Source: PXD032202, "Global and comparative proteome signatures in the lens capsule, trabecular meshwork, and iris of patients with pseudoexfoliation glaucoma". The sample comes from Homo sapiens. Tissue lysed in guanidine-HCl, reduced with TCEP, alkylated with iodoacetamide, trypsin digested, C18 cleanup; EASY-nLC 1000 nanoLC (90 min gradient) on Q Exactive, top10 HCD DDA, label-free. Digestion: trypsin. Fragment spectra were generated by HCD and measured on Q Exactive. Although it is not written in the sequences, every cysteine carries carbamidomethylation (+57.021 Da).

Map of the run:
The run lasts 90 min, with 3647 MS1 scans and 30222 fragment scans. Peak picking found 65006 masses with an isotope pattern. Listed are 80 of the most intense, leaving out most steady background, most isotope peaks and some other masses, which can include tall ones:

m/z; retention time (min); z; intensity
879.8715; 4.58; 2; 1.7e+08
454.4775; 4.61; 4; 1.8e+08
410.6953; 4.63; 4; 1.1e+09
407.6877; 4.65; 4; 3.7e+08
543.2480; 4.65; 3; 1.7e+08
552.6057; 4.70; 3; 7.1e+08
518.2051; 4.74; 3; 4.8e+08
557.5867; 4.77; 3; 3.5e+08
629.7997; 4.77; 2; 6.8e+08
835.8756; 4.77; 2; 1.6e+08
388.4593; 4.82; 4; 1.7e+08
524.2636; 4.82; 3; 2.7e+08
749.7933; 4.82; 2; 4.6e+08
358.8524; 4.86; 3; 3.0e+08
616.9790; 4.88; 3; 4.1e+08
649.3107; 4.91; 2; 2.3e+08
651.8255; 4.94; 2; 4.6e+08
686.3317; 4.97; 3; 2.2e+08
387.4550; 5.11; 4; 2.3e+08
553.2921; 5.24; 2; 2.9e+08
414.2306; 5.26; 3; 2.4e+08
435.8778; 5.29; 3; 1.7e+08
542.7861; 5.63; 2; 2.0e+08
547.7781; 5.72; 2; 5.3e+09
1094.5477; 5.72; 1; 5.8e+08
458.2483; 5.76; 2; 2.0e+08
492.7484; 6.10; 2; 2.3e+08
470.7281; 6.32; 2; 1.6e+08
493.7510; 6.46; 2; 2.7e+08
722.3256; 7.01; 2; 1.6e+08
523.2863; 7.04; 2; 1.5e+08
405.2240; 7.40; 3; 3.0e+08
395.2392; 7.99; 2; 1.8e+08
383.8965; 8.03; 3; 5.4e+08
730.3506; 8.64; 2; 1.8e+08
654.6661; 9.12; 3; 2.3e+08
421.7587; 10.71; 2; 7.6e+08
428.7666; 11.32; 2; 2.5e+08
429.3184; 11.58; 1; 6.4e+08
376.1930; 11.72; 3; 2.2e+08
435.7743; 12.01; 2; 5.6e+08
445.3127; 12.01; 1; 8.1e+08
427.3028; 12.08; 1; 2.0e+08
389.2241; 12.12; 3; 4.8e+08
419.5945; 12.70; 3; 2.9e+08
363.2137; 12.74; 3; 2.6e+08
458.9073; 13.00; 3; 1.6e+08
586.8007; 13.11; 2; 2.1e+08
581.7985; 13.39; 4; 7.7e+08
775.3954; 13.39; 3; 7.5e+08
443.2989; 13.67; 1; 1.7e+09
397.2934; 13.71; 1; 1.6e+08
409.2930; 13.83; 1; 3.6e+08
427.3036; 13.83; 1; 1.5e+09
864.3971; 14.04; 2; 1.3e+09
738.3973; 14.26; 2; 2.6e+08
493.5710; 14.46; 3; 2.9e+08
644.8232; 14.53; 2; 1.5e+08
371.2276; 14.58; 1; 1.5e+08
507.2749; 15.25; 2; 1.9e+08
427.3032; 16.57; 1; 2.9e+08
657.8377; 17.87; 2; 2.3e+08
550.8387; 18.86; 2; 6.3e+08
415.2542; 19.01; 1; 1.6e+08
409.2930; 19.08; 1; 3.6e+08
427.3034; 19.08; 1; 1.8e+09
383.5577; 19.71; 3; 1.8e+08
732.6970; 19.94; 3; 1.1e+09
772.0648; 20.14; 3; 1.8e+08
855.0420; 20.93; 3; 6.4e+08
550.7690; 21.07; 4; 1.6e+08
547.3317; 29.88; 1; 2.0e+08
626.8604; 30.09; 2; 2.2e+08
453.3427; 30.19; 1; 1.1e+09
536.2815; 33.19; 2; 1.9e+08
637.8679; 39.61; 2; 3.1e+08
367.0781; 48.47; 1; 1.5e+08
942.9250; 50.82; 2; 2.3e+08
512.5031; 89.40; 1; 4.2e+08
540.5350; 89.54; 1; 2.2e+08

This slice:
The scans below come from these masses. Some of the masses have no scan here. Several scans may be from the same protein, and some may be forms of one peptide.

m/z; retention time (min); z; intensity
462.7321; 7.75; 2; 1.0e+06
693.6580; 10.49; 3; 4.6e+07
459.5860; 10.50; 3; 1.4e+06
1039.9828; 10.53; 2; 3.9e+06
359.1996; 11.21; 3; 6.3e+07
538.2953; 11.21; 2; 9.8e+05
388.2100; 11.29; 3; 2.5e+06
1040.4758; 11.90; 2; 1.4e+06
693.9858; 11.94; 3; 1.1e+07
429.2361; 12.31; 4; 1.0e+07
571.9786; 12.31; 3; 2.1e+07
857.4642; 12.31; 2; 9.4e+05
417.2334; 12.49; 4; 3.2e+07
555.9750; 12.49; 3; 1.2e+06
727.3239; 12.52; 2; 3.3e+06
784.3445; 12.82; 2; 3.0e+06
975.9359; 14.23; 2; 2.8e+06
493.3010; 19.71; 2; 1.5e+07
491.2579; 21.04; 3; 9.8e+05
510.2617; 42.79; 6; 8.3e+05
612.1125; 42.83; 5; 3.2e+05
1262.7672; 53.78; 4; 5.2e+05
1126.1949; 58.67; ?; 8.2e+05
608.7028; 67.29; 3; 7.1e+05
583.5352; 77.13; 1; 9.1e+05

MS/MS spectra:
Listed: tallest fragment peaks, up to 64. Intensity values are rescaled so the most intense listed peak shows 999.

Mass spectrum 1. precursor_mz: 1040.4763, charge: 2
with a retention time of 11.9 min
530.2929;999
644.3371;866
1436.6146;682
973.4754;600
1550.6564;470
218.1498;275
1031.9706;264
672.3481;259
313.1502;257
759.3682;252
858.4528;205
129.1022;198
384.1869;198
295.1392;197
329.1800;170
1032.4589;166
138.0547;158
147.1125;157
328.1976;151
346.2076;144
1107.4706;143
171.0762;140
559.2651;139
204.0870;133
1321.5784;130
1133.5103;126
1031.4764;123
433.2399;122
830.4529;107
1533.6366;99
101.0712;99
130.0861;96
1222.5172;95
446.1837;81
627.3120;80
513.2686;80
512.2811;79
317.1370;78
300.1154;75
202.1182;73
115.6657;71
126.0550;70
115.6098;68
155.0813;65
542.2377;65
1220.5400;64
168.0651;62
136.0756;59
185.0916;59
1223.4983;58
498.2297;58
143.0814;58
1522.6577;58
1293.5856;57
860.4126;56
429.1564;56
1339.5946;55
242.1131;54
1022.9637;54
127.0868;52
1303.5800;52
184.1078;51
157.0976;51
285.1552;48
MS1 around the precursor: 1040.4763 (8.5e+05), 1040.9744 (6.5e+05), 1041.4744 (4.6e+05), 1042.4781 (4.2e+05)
Putative IDs:
1. CREILSVDCSTN(+0.98)NPSQAK - confident
Explained peaks:
ion	m/z
Q immonium	101.0712
y1-H2O	129.1022
y1-NH3	130.0861
y1	147.1125
internal-PS-CO	157.0976
internal-PS	185.0916
y2	218.1498
internal-PSQ-H2O	295.1392
b2-NH3	300.1154
internal-PSQ	313.1502
b2	317.1370
y3-H2O	328.1976
y3-NH3	329.1800
y3	346.2076
internal-PSQA	384.1869
b3-NH3	429.1564
y4	433.2399
b3	446.1837
y5-H2O	512.2811
y5-NH3	513.2686
y5	530.2929
b4-NH3	542.2377
b4	559.2651
y6-NH3	627.3120
y6	644.3371
b5	672.3481
a7	830.4529
b7	858.4528
y8	860.4126
b8	973.4754
p-H2O²⁺	1031.4764
p-NH3²⁺	1031.9706
y10	1107.4706
b9	1133.5103
b10	1220.5400
a11	1293.5856
b11-H2O	1303.5800
b11	1321.5784
b12	1436.6146
a13	1522.6577
b13-NH3	1533.6366
b13	1550.6564

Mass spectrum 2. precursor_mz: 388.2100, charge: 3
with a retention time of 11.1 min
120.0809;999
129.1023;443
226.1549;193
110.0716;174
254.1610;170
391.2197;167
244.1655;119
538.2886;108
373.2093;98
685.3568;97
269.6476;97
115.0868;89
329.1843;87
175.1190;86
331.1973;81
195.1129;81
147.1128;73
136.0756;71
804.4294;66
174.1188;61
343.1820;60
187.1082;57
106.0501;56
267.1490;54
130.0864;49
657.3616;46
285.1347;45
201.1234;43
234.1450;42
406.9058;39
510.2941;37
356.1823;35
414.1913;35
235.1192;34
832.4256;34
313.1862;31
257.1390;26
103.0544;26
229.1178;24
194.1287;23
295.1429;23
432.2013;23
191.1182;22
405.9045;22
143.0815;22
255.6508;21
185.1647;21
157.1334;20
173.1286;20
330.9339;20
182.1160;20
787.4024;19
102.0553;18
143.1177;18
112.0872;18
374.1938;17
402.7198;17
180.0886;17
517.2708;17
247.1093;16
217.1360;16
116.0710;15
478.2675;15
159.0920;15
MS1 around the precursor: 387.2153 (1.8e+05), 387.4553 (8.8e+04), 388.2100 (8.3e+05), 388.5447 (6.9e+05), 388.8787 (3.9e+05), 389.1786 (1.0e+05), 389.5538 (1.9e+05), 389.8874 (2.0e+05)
Putative IDs:
1. RPHFFFPKS - confident
Explained peaks:
ion	m/z
y1	106.0501
H immonium	110.0716
R-NH3 immonium	112.0872
F immonium	120.0809
b3-H2O²⁺	187.1082
internal-PK	226.1549
y2	234.1450
internal-PH	235.1192
b2	254.1610
internal-HF-CO	257.1390
internal-FF-CO	267.1490
b4²⁺	269.6476
internal-HF	285.1347
internal-FF	295.1429
y3-H2O	313.1862
y3	331.1973
b5²⁺	343.1820
b3-H2O	373.2093
b3-NH3	374.1938
b3	391.2197
internal-HFF	432.2013
y4	478.2675
a4	510.2941
b4	538.2886
a5	657.3616
b5	685.3568
a6	804.4294
b6	832.4256

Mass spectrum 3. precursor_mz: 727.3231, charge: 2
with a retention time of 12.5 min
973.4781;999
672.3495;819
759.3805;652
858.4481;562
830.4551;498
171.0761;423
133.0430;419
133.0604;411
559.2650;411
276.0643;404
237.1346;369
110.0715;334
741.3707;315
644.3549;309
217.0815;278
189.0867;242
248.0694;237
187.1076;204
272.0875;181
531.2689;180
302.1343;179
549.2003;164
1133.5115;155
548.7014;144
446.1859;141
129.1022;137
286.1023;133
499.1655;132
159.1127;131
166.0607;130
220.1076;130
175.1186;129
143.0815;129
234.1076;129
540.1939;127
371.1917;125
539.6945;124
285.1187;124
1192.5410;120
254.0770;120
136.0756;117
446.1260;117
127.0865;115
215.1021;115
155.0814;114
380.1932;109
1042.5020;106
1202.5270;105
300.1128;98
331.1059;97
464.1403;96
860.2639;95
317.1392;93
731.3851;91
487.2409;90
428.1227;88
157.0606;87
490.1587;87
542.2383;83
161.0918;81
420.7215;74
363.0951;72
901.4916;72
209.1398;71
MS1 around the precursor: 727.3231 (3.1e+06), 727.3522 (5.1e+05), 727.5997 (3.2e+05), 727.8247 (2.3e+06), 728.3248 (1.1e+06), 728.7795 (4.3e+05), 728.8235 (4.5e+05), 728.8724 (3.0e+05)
Relative to scan 1, this peptide measures about 626.31 Da lighter. The peaks in common include that scan's b2, b3, b4, b5, b7, b8 and b9. Moved by the same mass: scan 1's y8 to 234.1076 (y2 here).
Putative IDs:
1. CREILSVDCSTN - confident
Explained peaks:
ion	m/z
a1	133.0430
y1	133.0604
internal-SV-CO	159.1127
internal-ST-CO	161.0918
internal-ST-H2O	171.0761
internal-SV	187.1076
internal-ST	189.0867
internal-VD	215.1021
y2-NH3	217.0815
y2	234.1076
internal-CS	248.0694
internal-DC	276.0643
b2-NH3	300.1128
internal-SVD	302.1343
b2	317.1392
internal-DCS	363.0951
b6-H2O²⁺	371.1917
b6²⁺	380.1932
b7-H2O²⁺	420.7215
b3	446.1859
y4-NH3	464.1403
b8²⁺	487.2409
a4	531.2689
b4-NH3	542.2383
b4	559.2650
a5	644.3549
b5	672.3495
a6	731.3851
b6-H2O	741.3707
b6	759.3805
a7	830.4551
b7	858.4481
b8	973.4781
b9	1133.5115
b10-H2O	1202.5270

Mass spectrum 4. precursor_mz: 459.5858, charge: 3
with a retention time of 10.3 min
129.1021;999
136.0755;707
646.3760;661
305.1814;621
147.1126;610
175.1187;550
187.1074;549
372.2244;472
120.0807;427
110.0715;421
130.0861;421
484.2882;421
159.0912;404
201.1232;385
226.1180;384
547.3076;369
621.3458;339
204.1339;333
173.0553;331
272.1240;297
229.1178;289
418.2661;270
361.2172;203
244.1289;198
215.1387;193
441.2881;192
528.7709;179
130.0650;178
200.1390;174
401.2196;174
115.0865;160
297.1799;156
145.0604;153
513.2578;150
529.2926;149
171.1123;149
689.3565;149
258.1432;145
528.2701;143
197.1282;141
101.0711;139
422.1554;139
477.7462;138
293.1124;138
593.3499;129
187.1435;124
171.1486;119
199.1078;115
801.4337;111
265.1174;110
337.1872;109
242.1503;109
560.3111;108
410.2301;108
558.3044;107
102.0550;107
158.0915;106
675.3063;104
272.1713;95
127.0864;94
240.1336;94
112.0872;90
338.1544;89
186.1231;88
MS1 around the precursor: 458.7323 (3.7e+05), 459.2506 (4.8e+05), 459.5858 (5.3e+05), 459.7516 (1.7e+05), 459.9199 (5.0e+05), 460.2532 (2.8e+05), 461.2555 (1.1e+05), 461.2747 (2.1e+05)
Putative IDs:
1. DVLRHPTWPQK - confident
Explained peaks:
ion	m/z
Q immonium	101.0711
H immonium	110.0715
R-NH3 immonium	112.0872
y1-H2O	129.1021
y1-NH3	130.0861
y1	147.1126
W immonium	159.0912
a2	187.1074
y2-NH3	258.1432
y3	372.2244
b7-H2O²⁺	401.2196
b7²⁺	410.2301
b4	484.2882
y4	558.3044
a5	593.3499
b5	621.3458
b7-H2O	801.4337

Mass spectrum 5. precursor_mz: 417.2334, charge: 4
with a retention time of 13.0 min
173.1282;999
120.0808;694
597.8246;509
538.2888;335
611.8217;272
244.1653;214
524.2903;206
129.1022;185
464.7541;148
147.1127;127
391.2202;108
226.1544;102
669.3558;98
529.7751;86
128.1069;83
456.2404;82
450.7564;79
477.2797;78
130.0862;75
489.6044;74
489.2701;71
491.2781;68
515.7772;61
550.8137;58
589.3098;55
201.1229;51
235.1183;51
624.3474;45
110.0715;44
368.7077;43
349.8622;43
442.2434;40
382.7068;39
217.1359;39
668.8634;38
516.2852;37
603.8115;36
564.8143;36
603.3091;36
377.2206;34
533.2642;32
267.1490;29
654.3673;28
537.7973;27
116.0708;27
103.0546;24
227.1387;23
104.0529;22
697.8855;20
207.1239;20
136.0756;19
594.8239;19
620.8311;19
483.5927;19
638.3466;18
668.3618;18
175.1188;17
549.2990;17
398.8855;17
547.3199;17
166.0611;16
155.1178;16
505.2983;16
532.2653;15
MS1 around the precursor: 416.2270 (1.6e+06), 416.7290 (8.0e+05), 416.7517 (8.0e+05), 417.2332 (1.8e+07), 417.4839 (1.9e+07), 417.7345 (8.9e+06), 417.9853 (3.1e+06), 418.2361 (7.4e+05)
Putative IDs:
1. SLPHRRPHFFFPK - fairly confident
Explained peaks:
ion	m/z
H immonium	110.0715
F immonium	120.0808
y1-H2O	129.1022
y1-NH3	130.0862
y1	147.1127
a2	173.1282
b2	201.1229
internal-PH-CO	207.1239
y2-H2O	226.1544
y2-NH3	227.1387
internal-PH	235.1183
y2	244.1653
internal-PHR	391.2202
y11³⁺	489.2701
y11³⁺ M+1	489.6044
b8²⁺	491.2781
internal-RPHF	538.2888
internal-PHRR	547.3199
b9²⁺	564.8143
b10²⁺	638.3466

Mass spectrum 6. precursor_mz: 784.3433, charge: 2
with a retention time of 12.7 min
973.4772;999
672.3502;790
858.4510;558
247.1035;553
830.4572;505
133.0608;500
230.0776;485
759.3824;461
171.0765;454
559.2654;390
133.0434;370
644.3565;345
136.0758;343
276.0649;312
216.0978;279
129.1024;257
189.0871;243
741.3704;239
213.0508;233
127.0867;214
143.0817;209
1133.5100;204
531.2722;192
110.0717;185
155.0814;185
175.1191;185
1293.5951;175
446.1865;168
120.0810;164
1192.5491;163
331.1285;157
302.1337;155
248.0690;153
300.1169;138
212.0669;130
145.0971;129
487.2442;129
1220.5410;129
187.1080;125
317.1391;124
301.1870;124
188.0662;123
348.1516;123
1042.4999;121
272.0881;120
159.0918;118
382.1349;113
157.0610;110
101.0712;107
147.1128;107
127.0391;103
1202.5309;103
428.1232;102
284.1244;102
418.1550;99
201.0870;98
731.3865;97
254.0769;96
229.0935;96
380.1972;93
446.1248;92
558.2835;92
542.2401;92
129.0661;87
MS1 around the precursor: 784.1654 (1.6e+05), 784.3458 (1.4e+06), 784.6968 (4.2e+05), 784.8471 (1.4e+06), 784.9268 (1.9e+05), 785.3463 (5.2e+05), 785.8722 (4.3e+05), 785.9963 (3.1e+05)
Compared with scan 3, the neutral mass is about 114.04 Da heavier. Recurring here: scan 3's b5, b6, b6²⁺, b7, b8, b8²⁺, b9 and y1. Shifted by that mass: scan 3's y2 to 348.1516 (y3 here).
Putative IDs:
1. CREILSVDCSTNN - confident
Explained peaks:
ion	m/z
a1	133.0434
y1	133.0608
internal-ST-H2O	171.0765
internal-SV	187.1080
internal-ST	189.0871
internal-TN	216.0978
y2-H2O	229.0935
y2-NH3	230.0776
y2	247.1035
internal-CS	248.0690
internal-DC	276.0649
internal-SVD-H2O	284.1244
internal-SVD	302.1337
b2	317.1391
y3-NH3	331.1285
y3	348.1516
b6²⁺	380.1972
y4-NH3	418.1550
b3	446.1865
b8²⁺	487.2442
a4	531.2722
b4-NH3	542.2401
b4	559.2654
a5	644.3565
b5	672.3502
a6	731.3865
b6-H2O	741.3704
b6	759.3824
a7	830.4572
b7	858.4510
b8	973.4772
b9	1133.5100
a10	1192.5491
b10-H2O	1202.5309
b10	1220.5410

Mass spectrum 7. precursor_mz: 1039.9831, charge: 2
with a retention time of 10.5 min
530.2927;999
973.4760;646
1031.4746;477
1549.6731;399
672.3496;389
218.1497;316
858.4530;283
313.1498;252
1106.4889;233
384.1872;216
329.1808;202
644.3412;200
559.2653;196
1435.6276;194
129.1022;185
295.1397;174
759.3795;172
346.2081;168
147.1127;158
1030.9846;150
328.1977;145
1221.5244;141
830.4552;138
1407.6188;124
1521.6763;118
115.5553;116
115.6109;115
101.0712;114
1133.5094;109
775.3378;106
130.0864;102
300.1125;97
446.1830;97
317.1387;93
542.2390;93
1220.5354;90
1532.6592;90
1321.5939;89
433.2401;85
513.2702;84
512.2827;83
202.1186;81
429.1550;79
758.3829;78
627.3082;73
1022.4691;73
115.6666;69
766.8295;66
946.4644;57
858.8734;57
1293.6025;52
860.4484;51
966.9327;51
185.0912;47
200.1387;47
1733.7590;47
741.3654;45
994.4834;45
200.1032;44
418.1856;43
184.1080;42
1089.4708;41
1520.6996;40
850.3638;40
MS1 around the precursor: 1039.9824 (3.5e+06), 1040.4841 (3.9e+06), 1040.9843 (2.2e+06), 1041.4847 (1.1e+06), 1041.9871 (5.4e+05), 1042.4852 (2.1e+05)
Compared with scan 1, this peptide measures about 0.99 Da lighter. Shared peaks include scan 1's b10, b11, y1, y2, y3, y4, y5 and y6. Shifted by that mass: scan 1's b12 to 1435.6276, b13 to 1549.6731, y10 to 1106.4889.
Putative IDs:
1. CREILSVDCSTNNPSQAK - confident
Explained peaks:
ion	m/z
Q immonium	101.0712
y1-H2O	129.1022
y1-NH3	130.0864
y1	147.1127
internal-PS	185.0912
internal-QA	200.1032
y2-H2O	200.1387
y2	218.1497
internal-PSQ-H2O	295.1397
b2-NH3	300.1125
internal-PSQ	313.1498
b2	317.1387
y3-H2O	328.1977
y3-NH3	329.1808
y3	346.2081
internal-PSQA	384.1872
a3	418.1856
b3-NH3	429.1550
y4	433.2401
b3	446.1830
y5-H2O	512.2827
y5-NH3	513.2702
y5	530.2927
b4-NH3	542.2390
b4	559.2653
y6-NH3	627.3082
y6	644.3412
b5	672.3496
b6-H2O	741.3654
y7	758.3829
b6	759.3795
b13-NH3²⁺	766.8295
b13²⁺	775.3378
a7	830.4552
b7	858.4530
b15-NH3²⁺	858.8734
y9	946.4644
b17²⁺	966.9327
b8	973.4760
p-H2O²⁺	1030.9846
p-NH3²⁺	1031.4746
y10-NH3	1089.4708
y10	1106.4889
b9	1133.5094
b10	1220.5354
y11	1221.5244
b11	1321.5939
y13	1407.6188
b12	1435.6276
y14	1520.6996
a13	1521.6763
b13-NH3	1532.6592
b13	1549.6731
b15	1733.7590

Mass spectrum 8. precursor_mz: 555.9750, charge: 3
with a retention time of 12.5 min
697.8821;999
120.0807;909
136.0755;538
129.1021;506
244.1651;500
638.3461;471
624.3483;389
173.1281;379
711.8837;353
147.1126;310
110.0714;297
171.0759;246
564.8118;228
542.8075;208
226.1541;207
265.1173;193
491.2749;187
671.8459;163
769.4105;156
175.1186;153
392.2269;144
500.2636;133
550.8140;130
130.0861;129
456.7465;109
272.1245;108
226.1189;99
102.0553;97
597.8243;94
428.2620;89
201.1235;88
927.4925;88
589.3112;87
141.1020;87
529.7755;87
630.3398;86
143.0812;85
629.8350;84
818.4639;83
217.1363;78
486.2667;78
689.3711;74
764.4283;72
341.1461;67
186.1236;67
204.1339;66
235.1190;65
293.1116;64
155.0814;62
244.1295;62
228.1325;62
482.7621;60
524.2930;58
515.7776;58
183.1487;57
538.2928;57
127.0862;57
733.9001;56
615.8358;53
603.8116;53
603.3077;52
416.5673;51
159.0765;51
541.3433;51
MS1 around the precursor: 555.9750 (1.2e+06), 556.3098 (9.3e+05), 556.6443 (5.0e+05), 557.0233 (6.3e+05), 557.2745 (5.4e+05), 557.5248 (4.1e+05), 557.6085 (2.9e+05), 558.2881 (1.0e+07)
The same neutral mass as scan 5, at another charge and at about the same time. The peaks in common include scan 5's b2, b8²⁺, b9²⁺, b10²⁺, y1 and y2.
Putative IDs:
1. SLPHRRPHFFFPK - confident
Explained peaks:
ion	m/z
H immonium	110.0714
F immonium	120.0807
y1-H2O	129.1021
y1-NH3	130.0861
y1	147.1126
a2	173.1281
b2	201.1235
y2-H2O	226.1541
y2	244.1651
b8-NH3²⁺	482.7621
b8²⁺	491.2749
b9²⁺	564.8118
b10-NH3²⁺	629.8350
b10-NH3²⁺ M+1	630.3398
b10²⁺	638.3461
b11²⁺	711.8837

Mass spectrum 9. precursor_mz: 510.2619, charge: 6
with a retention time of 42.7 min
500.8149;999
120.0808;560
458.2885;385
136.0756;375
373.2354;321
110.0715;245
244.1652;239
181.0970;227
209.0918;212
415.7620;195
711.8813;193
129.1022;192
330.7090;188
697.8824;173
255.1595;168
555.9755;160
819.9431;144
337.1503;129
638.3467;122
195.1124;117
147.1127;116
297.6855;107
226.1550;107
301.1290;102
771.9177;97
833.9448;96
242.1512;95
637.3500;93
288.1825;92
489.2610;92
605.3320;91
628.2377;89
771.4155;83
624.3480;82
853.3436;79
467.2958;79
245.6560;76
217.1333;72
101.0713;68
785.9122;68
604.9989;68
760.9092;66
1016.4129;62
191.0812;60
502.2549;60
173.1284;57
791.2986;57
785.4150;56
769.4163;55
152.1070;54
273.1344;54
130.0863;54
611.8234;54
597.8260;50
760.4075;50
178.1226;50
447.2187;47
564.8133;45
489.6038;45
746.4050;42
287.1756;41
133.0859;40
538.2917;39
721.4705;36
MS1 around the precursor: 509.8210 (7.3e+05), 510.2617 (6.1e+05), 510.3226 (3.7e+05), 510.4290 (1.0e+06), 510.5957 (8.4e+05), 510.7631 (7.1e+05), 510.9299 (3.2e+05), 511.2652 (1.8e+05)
Putative IDs:
1. EPQDTYHYLPFSLPHRRPHFFFPK - fairly confident
Explained peaks:
ion	m/z
Q immonium	101.0713
H immonium	110.0715
F immonium	120.0808
y1-H2O	129.1022
y1-NH3	130.0863
Y immonium	136.0756
y1	147.1127
b2-H2O	209.0918
y2-H2O	226.1550
y2	244.1652
b3-H2O	337.1503
internal-RPHF	538.2917
y13³⁺	555.9755
y14³⁺	604.9989
y14³⁺ M+1	605.3320
y15³⁺	637.3500
b7-H2O	853.3436
b8-H2O	1016.4129

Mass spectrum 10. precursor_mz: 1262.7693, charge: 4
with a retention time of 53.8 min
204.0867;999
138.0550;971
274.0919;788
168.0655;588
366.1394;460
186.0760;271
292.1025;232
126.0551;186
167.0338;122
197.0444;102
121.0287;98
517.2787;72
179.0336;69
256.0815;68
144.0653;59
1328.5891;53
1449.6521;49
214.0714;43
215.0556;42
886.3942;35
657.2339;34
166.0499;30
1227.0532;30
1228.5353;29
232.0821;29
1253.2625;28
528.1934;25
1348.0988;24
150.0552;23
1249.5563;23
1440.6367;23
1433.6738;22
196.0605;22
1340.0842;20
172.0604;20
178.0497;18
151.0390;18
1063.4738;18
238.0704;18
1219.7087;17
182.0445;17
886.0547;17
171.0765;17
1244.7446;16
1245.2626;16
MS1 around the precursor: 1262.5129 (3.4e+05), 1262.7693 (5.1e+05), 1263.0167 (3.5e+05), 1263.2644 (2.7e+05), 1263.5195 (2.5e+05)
Putative IDs:
1. ELPGVCNETMMALWEECKPCLK, glycosylated (about 2353 Da of glycan, composition uncertain) - fairly confident
Explained peaks:
ion	m/z
ox HexNAc fragment	138.0550
ox HexNAc fragment	144.0653
ox HexNAc-2H2O	168.0655
ox HexNAc-H2O	186.0760
ox HexNAc	204.0867
ox HexHexNAc	366.1394
y4	517.2787
ox Hex2HexNAc	528.1934
y8	1063.4738
y20²⁺	1227.0532
y9	1249.5563
Y0²⁺	1348.0988
y11	1433.6738
Y1²⁺	1449.6521

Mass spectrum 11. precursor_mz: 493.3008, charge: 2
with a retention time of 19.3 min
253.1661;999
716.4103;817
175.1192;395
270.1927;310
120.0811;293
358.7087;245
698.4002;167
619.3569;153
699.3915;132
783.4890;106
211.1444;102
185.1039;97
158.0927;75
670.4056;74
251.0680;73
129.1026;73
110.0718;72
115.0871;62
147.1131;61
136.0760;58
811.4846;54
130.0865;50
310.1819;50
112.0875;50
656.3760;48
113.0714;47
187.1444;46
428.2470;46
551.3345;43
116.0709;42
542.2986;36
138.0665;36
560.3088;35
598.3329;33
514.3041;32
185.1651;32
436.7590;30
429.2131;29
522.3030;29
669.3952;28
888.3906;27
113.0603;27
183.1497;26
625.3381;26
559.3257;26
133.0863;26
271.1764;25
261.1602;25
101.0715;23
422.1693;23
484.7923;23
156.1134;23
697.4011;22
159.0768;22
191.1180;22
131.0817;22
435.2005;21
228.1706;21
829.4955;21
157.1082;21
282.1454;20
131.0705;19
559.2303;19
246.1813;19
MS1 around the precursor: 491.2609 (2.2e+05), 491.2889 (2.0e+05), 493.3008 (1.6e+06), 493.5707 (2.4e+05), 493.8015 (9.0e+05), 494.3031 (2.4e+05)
Putative IDs:
1. RLELWLR - leaning
Explained peaks:
ion	m/z
R-NH3 immonium	112.0875
y1-H2O	157.1082
y1-NH3	158.0927
y1	175.1192
b2-NH3	253.1661
b2	270.1927
y2-NH3	271.1764
y5²⁺	358.7087
internal-ELW	429.2131
p-NH3²⁺	484.7923
internal-LELW	542.2986
a5	670.4056
b5	698.4002
y5	716.4103
a6	783.4890
b6	811.4846
y6	829.4955

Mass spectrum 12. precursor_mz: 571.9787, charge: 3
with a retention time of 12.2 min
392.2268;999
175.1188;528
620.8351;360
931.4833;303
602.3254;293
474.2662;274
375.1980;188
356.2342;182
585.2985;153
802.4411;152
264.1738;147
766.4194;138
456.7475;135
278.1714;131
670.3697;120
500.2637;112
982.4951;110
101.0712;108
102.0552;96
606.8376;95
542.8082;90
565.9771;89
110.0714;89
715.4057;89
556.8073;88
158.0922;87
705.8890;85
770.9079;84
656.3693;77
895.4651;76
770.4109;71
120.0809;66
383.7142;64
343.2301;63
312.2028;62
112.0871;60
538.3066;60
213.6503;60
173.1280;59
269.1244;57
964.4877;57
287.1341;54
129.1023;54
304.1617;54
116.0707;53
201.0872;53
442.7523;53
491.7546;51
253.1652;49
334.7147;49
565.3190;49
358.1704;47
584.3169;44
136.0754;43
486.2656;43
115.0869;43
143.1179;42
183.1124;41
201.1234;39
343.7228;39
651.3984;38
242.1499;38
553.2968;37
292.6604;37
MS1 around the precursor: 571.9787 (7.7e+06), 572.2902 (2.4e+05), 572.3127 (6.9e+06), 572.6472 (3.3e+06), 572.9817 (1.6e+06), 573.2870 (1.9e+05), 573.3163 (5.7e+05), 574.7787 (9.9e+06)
Putative IDs:
1. LRRELDESLQVAER - confident
Explained peaks:
ion	m/z
Q immonium	101.0712
E immonium	102.0552
R-NH3 immonium	112.0871
y1-NH3	158.0922
internal-SL-CO	173.1280
y1	175.1188
internal-SL-H2O	183.1124
internal-AE	201.0872
internal-SL	201.1234
b3²⁺	213.6503
internal-LQ	242.1499
b2-NH3	253.1652
b4²⁺	278.1714
y2-NH3	287.1341
y5-H2O²⁺	292.6604
y2	304.1617
b5²⁺	334.7147
y3-NH3	358.1704
y3	375.1980
b6-NH3²⁺	383.7142
b6²⁺	392.2268
b7²⁺	456.7475
y4	474.2662
b8-NH3²⁺	491.7546
b8²⁺	500.2637
b4-NH3	538.3066
b9²⁺	556.8073
p-H2O³⁺	565.9771
y5-H2O	584.3169
y5-NH3	585.2985
y5	602.3254
b10²⁺	620.8351
b5-NH3	651.3984
b11²⁺	670.3697
b12²⁺	705.8890
y6	715.4057
b6-NH3	766.4194
b13²⁺	770.4109
b13²⁺ M+1	770.9079
y7	802.4411
b7-NH3	895.4651
y8	931.4833
b8-NH3	982.4951

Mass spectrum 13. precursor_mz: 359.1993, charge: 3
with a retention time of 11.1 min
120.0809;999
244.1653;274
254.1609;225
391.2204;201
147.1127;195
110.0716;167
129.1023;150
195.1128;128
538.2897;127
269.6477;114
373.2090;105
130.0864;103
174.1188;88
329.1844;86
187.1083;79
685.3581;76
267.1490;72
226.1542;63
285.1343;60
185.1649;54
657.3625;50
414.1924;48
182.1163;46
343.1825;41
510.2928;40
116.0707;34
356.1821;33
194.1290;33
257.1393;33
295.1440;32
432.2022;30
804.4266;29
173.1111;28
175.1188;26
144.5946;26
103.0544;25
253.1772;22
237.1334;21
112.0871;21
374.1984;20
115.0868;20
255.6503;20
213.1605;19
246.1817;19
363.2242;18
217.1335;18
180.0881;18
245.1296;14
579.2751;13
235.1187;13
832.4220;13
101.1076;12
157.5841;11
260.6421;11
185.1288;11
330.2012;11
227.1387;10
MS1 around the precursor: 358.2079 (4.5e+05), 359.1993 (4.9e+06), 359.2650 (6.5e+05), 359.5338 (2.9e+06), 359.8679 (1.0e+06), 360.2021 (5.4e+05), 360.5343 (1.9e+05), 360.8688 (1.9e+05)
Against scan 2, this peptide measures about 87.03 Da lighter. The peaks in common include scan 2's b2, b3, b4, b4²⁺, b5, b5²⁺ and b6. Moved by the same mass: that scan's y2 to 147.1127 (y1 here), y3 to 244.1653 (y2 here).
Putative IDs:
1. RPHFFFPK - confident
Explained peaks:
ion	m/z
K immonium	101.1076
H immonium	110.0716
R-NH3 immonium	112.0871
F immonium	120.0809
y1-H2O	129.1023
y1-NH3	130.0864
y1	147.1127
b3-H2O²⁺	187.1083
internal-FP-CO	217.1335
y2-H2O	226.1542
y2-NH3	227.1387
internal-PH	235.1187
b2-NH3	237.1334
y2	244.1653
internal-FP	245.1296
b2	254.1609
internal-HF-CO	257.1393
b4-H2O²⁺	260.6421
internal-FF-CO	267.1490
b4²⁺	269.6477
internal-HF	285.1343
internal-FF	295.1440
b5²⁺	343.1825
a3	363.2242
b3-H2O	373.2090
b3	391.2204
internal-HFF	432.2022
a4	510.2928
b4	538.2897
internal-HFFF	579.2751
a5	657.3625
b5	685.3581
a6	804.4266
b6	832.4220

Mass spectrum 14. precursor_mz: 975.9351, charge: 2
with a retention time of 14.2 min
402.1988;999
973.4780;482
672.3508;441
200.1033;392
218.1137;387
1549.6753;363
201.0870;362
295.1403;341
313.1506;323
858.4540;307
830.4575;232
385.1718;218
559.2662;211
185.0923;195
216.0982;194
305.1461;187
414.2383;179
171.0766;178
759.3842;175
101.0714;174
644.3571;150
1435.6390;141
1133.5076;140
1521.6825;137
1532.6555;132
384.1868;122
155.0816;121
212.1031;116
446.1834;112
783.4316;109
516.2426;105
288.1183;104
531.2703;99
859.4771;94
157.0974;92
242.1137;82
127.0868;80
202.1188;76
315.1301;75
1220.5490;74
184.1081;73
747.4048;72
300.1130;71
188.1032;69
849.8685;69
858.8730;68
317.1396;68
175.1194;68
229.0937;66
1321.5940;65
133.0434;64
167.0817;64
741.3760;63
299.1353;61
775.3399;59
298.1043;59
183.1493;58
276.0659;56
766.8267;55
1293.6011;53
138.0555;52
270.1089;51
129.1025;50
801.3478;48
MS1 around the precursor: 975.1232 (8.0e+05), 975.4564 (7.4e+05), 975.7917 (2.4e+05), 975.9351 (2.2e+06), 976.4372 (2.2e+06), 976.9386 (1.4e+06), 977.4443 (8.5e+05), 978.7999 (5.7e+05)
Relative to scan 7, the neutral mass is about 128.10 Da lighter. Shared peaks include scan 7's b7, b8, b9, b10, b11, b12, b13 and b13²⁺. Shifted by that mass: that scan's y3 to 218.1137 (y2 here), y4 to 305.1461 (y3 here), y5 to 402.1988 (y4 here), y6 to 516.2426 (y5 here).
Putative IDs:
1. CREILSVDCSTNNPSQA - confident
Explained peaks:
ion	m/z
Q immonium	101.0714
a1	133.0434
internal-PS-CO	157.0974
internal-PS-H2O	167.0817
internal-NP-CO	184.1081
internal-PS	185.0923
internal-TN-CO	188.1032
y2-H2O	200.1033
y2-NH3	201.0870
internal-NP	212.1031
internal-TN	216.0982
y2	218.1137
internal-NN	229.0937
internal-DC	276.0659
y3-NH3	288.1183
internal-PSQ-H2O	295.1403
internal-NPS	299.1353
b2-NH3	300.1130
y3	305.1461
internal-PSQ	313.1506
b2	317.1396
y4-H2O	384.1868
y4-NH3	385.1718
y4	402.1988
b3	446.1834
y5	516.2426
a4	531.2703
b4	559.2662
a5	644.3571
b5	672.3508
b6-H2O	741.3760
b6	759.3842
b13-NH3²⁺	766.8267
b13²⁺	775.3399
a7	830.4575
b7	858.4540
b15-NH3²⁺	858.8730
b8	973.4780
b9	1133.5076
b10	1220.5490
a11	1293.6011
b11	1321.5940
b12	1435.6390
a13	1521.6825
b13-NH3	1532.6555
b13	1549.6753

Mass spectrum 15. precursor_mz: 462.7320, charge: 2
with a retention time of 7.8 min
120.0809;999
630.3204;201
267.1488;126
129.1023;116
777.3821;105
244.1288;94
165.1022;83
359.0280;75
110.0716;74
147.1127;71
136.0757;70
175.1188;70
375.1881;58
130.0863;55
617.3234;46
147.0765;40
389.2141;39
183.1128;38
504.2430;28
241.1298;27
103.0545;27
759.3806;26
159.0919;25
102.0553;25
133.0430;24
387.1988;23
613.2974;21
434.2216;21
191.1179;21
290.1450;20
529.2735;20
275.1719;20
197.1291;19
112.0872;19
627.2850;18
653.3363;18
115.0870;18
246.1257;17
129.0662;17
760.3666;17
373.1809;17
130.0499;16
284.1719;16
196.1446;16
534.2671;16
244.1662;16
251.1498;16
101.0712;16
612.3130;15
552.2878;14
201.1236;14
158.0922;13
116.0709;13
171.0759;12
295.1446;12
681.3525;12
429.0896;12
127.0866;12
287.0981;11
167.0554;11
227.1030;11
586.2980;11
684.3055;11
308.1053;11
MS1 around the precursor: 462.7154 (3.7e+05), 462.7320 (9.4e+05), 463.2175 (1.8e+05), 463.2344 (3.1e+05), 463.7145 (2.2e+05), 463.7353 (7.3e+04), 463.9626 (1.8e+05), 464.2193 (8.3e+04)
Putative IDs:
1. FFTREPQ - confident
Explained peaks:
ion	m/z
Q immonium	101.0712
E immonium	102.0553
R-NH3 immonium	112.0872
F immonium	120.0809
y1-H2O	129.0662
y1-NH3	130.0499
y1	147.0765
y2-NH3	227.1030
y2	244.1288
a2	267.1488
b2	295.1446
internal-TRE	387.1988
y4	529.2735
internal-FTRE	534.2671
b4	552.2878
y5-H2O	612.3130
y5-NH3	613.2974
y5	630.3204
y6-H2O	759.3806
y6	777.3821

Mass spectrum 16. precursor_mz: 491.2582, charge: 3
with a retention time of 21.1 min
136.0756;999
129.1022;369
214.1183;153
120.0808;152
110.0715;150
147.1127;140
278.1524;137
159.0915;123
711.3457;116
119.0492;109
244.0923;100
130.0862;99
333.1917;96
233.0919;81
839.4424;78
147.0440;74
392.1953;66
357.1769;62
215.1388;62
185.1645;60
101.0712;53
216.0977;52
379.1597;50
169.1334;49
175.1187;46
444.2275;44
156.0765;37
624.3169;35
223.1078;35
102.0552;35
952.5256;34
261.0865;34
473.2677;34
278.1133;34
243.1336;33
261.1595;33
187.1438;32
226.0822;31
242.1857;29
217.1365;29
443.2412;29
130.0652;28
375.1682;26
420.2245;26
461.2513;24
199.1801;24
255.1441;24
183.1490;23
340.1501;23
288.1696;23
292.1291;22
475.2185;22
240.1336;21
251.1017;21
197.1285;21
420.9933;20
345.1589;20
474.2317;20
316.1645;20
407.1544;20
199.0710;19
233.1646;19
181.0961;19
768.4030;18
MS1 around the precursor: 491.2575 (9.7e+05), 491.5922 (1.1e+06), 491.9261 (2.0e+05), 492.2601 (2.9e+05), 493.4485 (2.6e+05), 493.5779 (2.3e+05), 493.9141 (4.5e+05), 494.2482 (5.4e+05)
Putative IDs:
1. YNELLKSYQWK - confident
Explained peaks:
ion	m/z
Q immonium	101.0712
E immonium	102.0552
y1-H2O	129.1022
y1-NH3	130.0862
Y immonium	136.0756
y1	147.1127
W immonium	159.0915
internal-EL-CO	215.1388
internal-NE-CO	216.0977
internal-SY-CO	223.1078
internal-NE-H2O	226.0822
internal-SY-H2O	233.0919
internal-LK	242.1857
internal-EL	243.1336
internal-NE	244.0923
internal-SY	251.1017
b2-NH3	261.0865
b2	278.1133
internal-YQ	292.1291
y2-NH3	316.1645
y2	333.1917
internal-NEL	357.1769
a3	379.1597
b3	407.1544
y6²⁺	420.2245
y3-H2O	443.2412
y3-NH3	444.2275
y3	461.2513
y4	624.3169
y5	711.3457
y6	839.4424
y7	952.5256

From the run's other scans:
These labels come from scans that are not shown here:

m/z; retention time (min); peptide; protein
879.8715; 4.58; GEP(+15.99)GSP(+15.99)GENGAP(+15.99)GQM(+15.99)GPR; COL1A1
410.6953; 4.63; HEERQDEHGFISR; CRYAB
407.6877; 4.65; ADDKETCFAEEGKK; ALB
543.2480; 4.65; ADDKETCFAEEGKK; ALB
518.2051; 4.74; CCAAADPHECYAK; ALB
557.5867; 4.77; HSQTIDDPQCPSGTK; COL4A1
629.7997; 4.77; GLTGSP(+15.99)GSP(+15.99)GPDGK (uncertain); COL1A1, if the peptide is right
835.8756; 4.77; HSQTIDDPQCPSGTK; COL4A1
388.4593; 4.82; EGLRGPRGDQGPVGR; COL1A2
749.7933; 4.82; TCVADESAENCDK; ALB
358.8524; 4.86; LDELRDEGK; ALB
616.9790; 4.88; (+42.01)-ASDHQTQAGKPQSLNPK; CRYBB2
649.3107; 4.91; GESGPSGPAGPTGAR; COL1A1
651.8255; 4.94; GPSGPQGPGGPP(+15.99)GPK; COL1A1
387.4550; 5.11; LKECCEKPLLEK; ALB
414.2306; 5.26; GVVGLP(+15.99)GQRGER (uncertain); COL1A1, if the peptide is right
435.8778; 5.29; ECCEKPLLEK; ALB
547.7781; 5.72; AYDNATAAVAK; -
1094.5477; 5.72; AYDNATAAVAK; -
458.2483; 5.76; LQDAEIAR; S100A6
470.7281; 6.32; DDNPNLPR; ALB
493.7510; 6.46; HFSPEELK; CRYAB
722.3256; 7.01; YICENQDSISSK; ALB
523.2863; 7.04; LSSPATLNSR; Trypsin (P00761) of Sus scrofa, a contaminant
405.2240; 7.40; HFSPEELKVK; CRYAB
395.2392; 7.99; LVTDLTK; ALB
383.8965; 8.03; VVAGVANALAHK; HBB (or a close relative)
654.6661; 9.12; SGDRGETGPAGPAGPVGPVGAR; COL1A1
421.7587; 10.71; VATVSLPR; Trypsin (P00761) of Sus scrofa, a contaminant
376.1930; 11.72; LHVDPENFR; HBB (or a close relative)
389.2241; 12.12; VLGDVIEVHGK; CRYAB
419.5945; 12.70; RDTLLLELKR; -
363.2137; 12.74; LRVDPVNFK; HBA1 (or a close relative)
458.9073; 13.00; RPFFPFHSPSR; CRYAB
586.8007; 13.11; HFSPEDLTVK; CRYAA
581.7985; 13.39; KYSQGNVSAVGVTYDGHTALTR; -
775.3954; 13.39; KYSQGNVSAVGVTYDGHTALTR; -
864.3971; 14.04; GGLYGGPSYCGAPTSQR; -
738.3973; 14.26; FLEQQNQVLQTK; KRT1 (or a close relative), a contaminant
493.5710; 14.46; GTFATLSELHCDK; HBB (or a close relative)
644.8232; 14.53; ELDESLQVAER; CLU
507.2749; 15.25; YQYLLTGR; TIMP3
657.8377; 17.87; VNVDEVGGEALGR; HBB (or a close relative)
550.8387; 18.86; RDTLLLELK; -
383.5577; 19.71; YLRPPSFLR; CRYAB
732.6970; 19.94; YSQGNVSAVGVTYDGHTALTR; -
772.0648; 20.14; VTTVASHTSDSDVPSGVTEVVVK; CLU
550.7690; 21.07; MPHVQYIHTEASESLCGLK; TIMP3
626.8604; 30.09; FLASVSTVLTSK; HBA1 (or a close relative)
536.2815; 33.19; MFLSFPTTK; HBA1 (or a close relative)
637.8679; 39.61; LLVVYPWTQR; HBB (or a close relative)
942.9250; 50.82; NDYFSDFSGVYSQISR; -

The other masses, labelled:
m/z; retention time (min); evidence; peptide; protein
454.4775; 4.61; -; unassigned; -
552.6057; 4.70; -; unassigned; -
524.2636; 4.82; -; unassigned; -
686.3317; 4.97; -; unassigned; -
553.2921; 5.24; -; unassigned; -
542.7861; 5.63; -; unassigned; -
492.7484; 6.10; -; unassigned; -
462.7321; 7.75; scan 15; FFTREPQ; CLU
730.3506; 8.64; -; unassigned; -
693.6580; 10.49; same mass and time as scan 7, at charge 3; CREILSVDCSTNNPSQAK; CLU
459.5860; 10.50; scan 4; DVLRHPTWPQK; COL18A1
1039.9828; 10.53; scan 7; CREILSVDCSTNNPSQAK; CLU
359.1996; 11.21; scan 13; RPHFFFPK; CLU
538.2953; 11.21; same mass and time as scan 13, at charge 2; RPHFFFPK; CLU
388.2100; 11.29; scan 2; RPHFFFPKS; CLU
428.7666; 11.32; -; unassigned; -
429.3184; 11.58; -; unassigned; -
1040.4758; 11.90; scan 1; CREILSVDCSTN(+0.98)NPSQAK; CLU
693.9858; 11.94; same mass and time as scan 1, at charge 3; CREILSVDCSTN(+0.98)NPSQAK; CLU
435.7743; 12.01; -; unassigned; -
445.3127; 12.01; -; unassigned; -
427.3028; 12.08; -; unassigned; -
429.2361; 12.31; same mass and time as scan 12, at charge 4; LRRELDESLQVAER; CLU
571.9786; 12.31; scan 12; LRRELDESLQVAER; CLU
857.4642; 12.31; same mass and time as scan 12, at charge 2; LRRELDESLQVAER; CLU
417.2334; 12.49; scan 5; SLPHRRPHFFFPK; CLU
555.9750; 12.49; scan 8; SLPHRRPHFFFPK; CLU
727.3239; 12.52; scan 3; CREILSVDCSTN; CLU
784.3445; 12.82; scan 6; CREILSVDCSTNN; CLU
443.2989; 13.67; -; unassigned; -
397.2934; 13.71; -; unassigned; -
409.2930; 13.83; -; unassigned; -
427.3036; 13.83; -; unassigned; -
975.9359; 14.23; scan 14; CREILSVDCSTNNPSQA; CLU
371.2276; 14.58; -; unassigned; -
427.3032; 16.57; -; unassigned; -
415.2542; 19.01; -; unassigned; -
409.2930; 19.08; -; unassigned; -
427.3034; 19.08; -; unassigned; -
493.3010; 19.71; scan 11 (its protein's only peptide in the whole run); RLELWLR (uncertain); DNAH5, if the peptide is right (rests on one peptide)
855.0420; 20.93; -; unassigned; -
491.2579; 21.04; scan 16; YNELLKSYQWK; CLU
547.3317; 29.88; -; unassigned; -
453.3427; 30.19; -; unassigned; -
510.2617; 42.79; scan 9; EPQDTYHYLPFSLPHRRPHFFFPK; CLU
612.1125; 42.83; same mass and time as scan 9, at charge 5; EPQDTYHYLPFSLPHRRPHFFFPK; CLU
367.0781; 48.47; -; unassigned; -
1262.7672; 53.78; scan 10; ELPGVCNETMMALWEECKPCLK plus an N-glycan near 2353 Da; its composition is open; CLU
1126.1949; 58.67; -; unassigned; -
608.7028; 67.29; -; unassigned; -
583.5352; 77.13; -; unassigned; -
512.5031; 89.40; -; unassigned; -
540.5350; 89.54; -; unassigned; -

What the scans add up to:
- Scans 1, 2, 3, 5, 6, 7, 8, 9, 10, 12, 13, 14, 15 and 16: 12 peptides of Clusterin (CLU, P10909). These scans cover residues 97-118, 195-223, 305-336 and 341-351 of its 449 residues.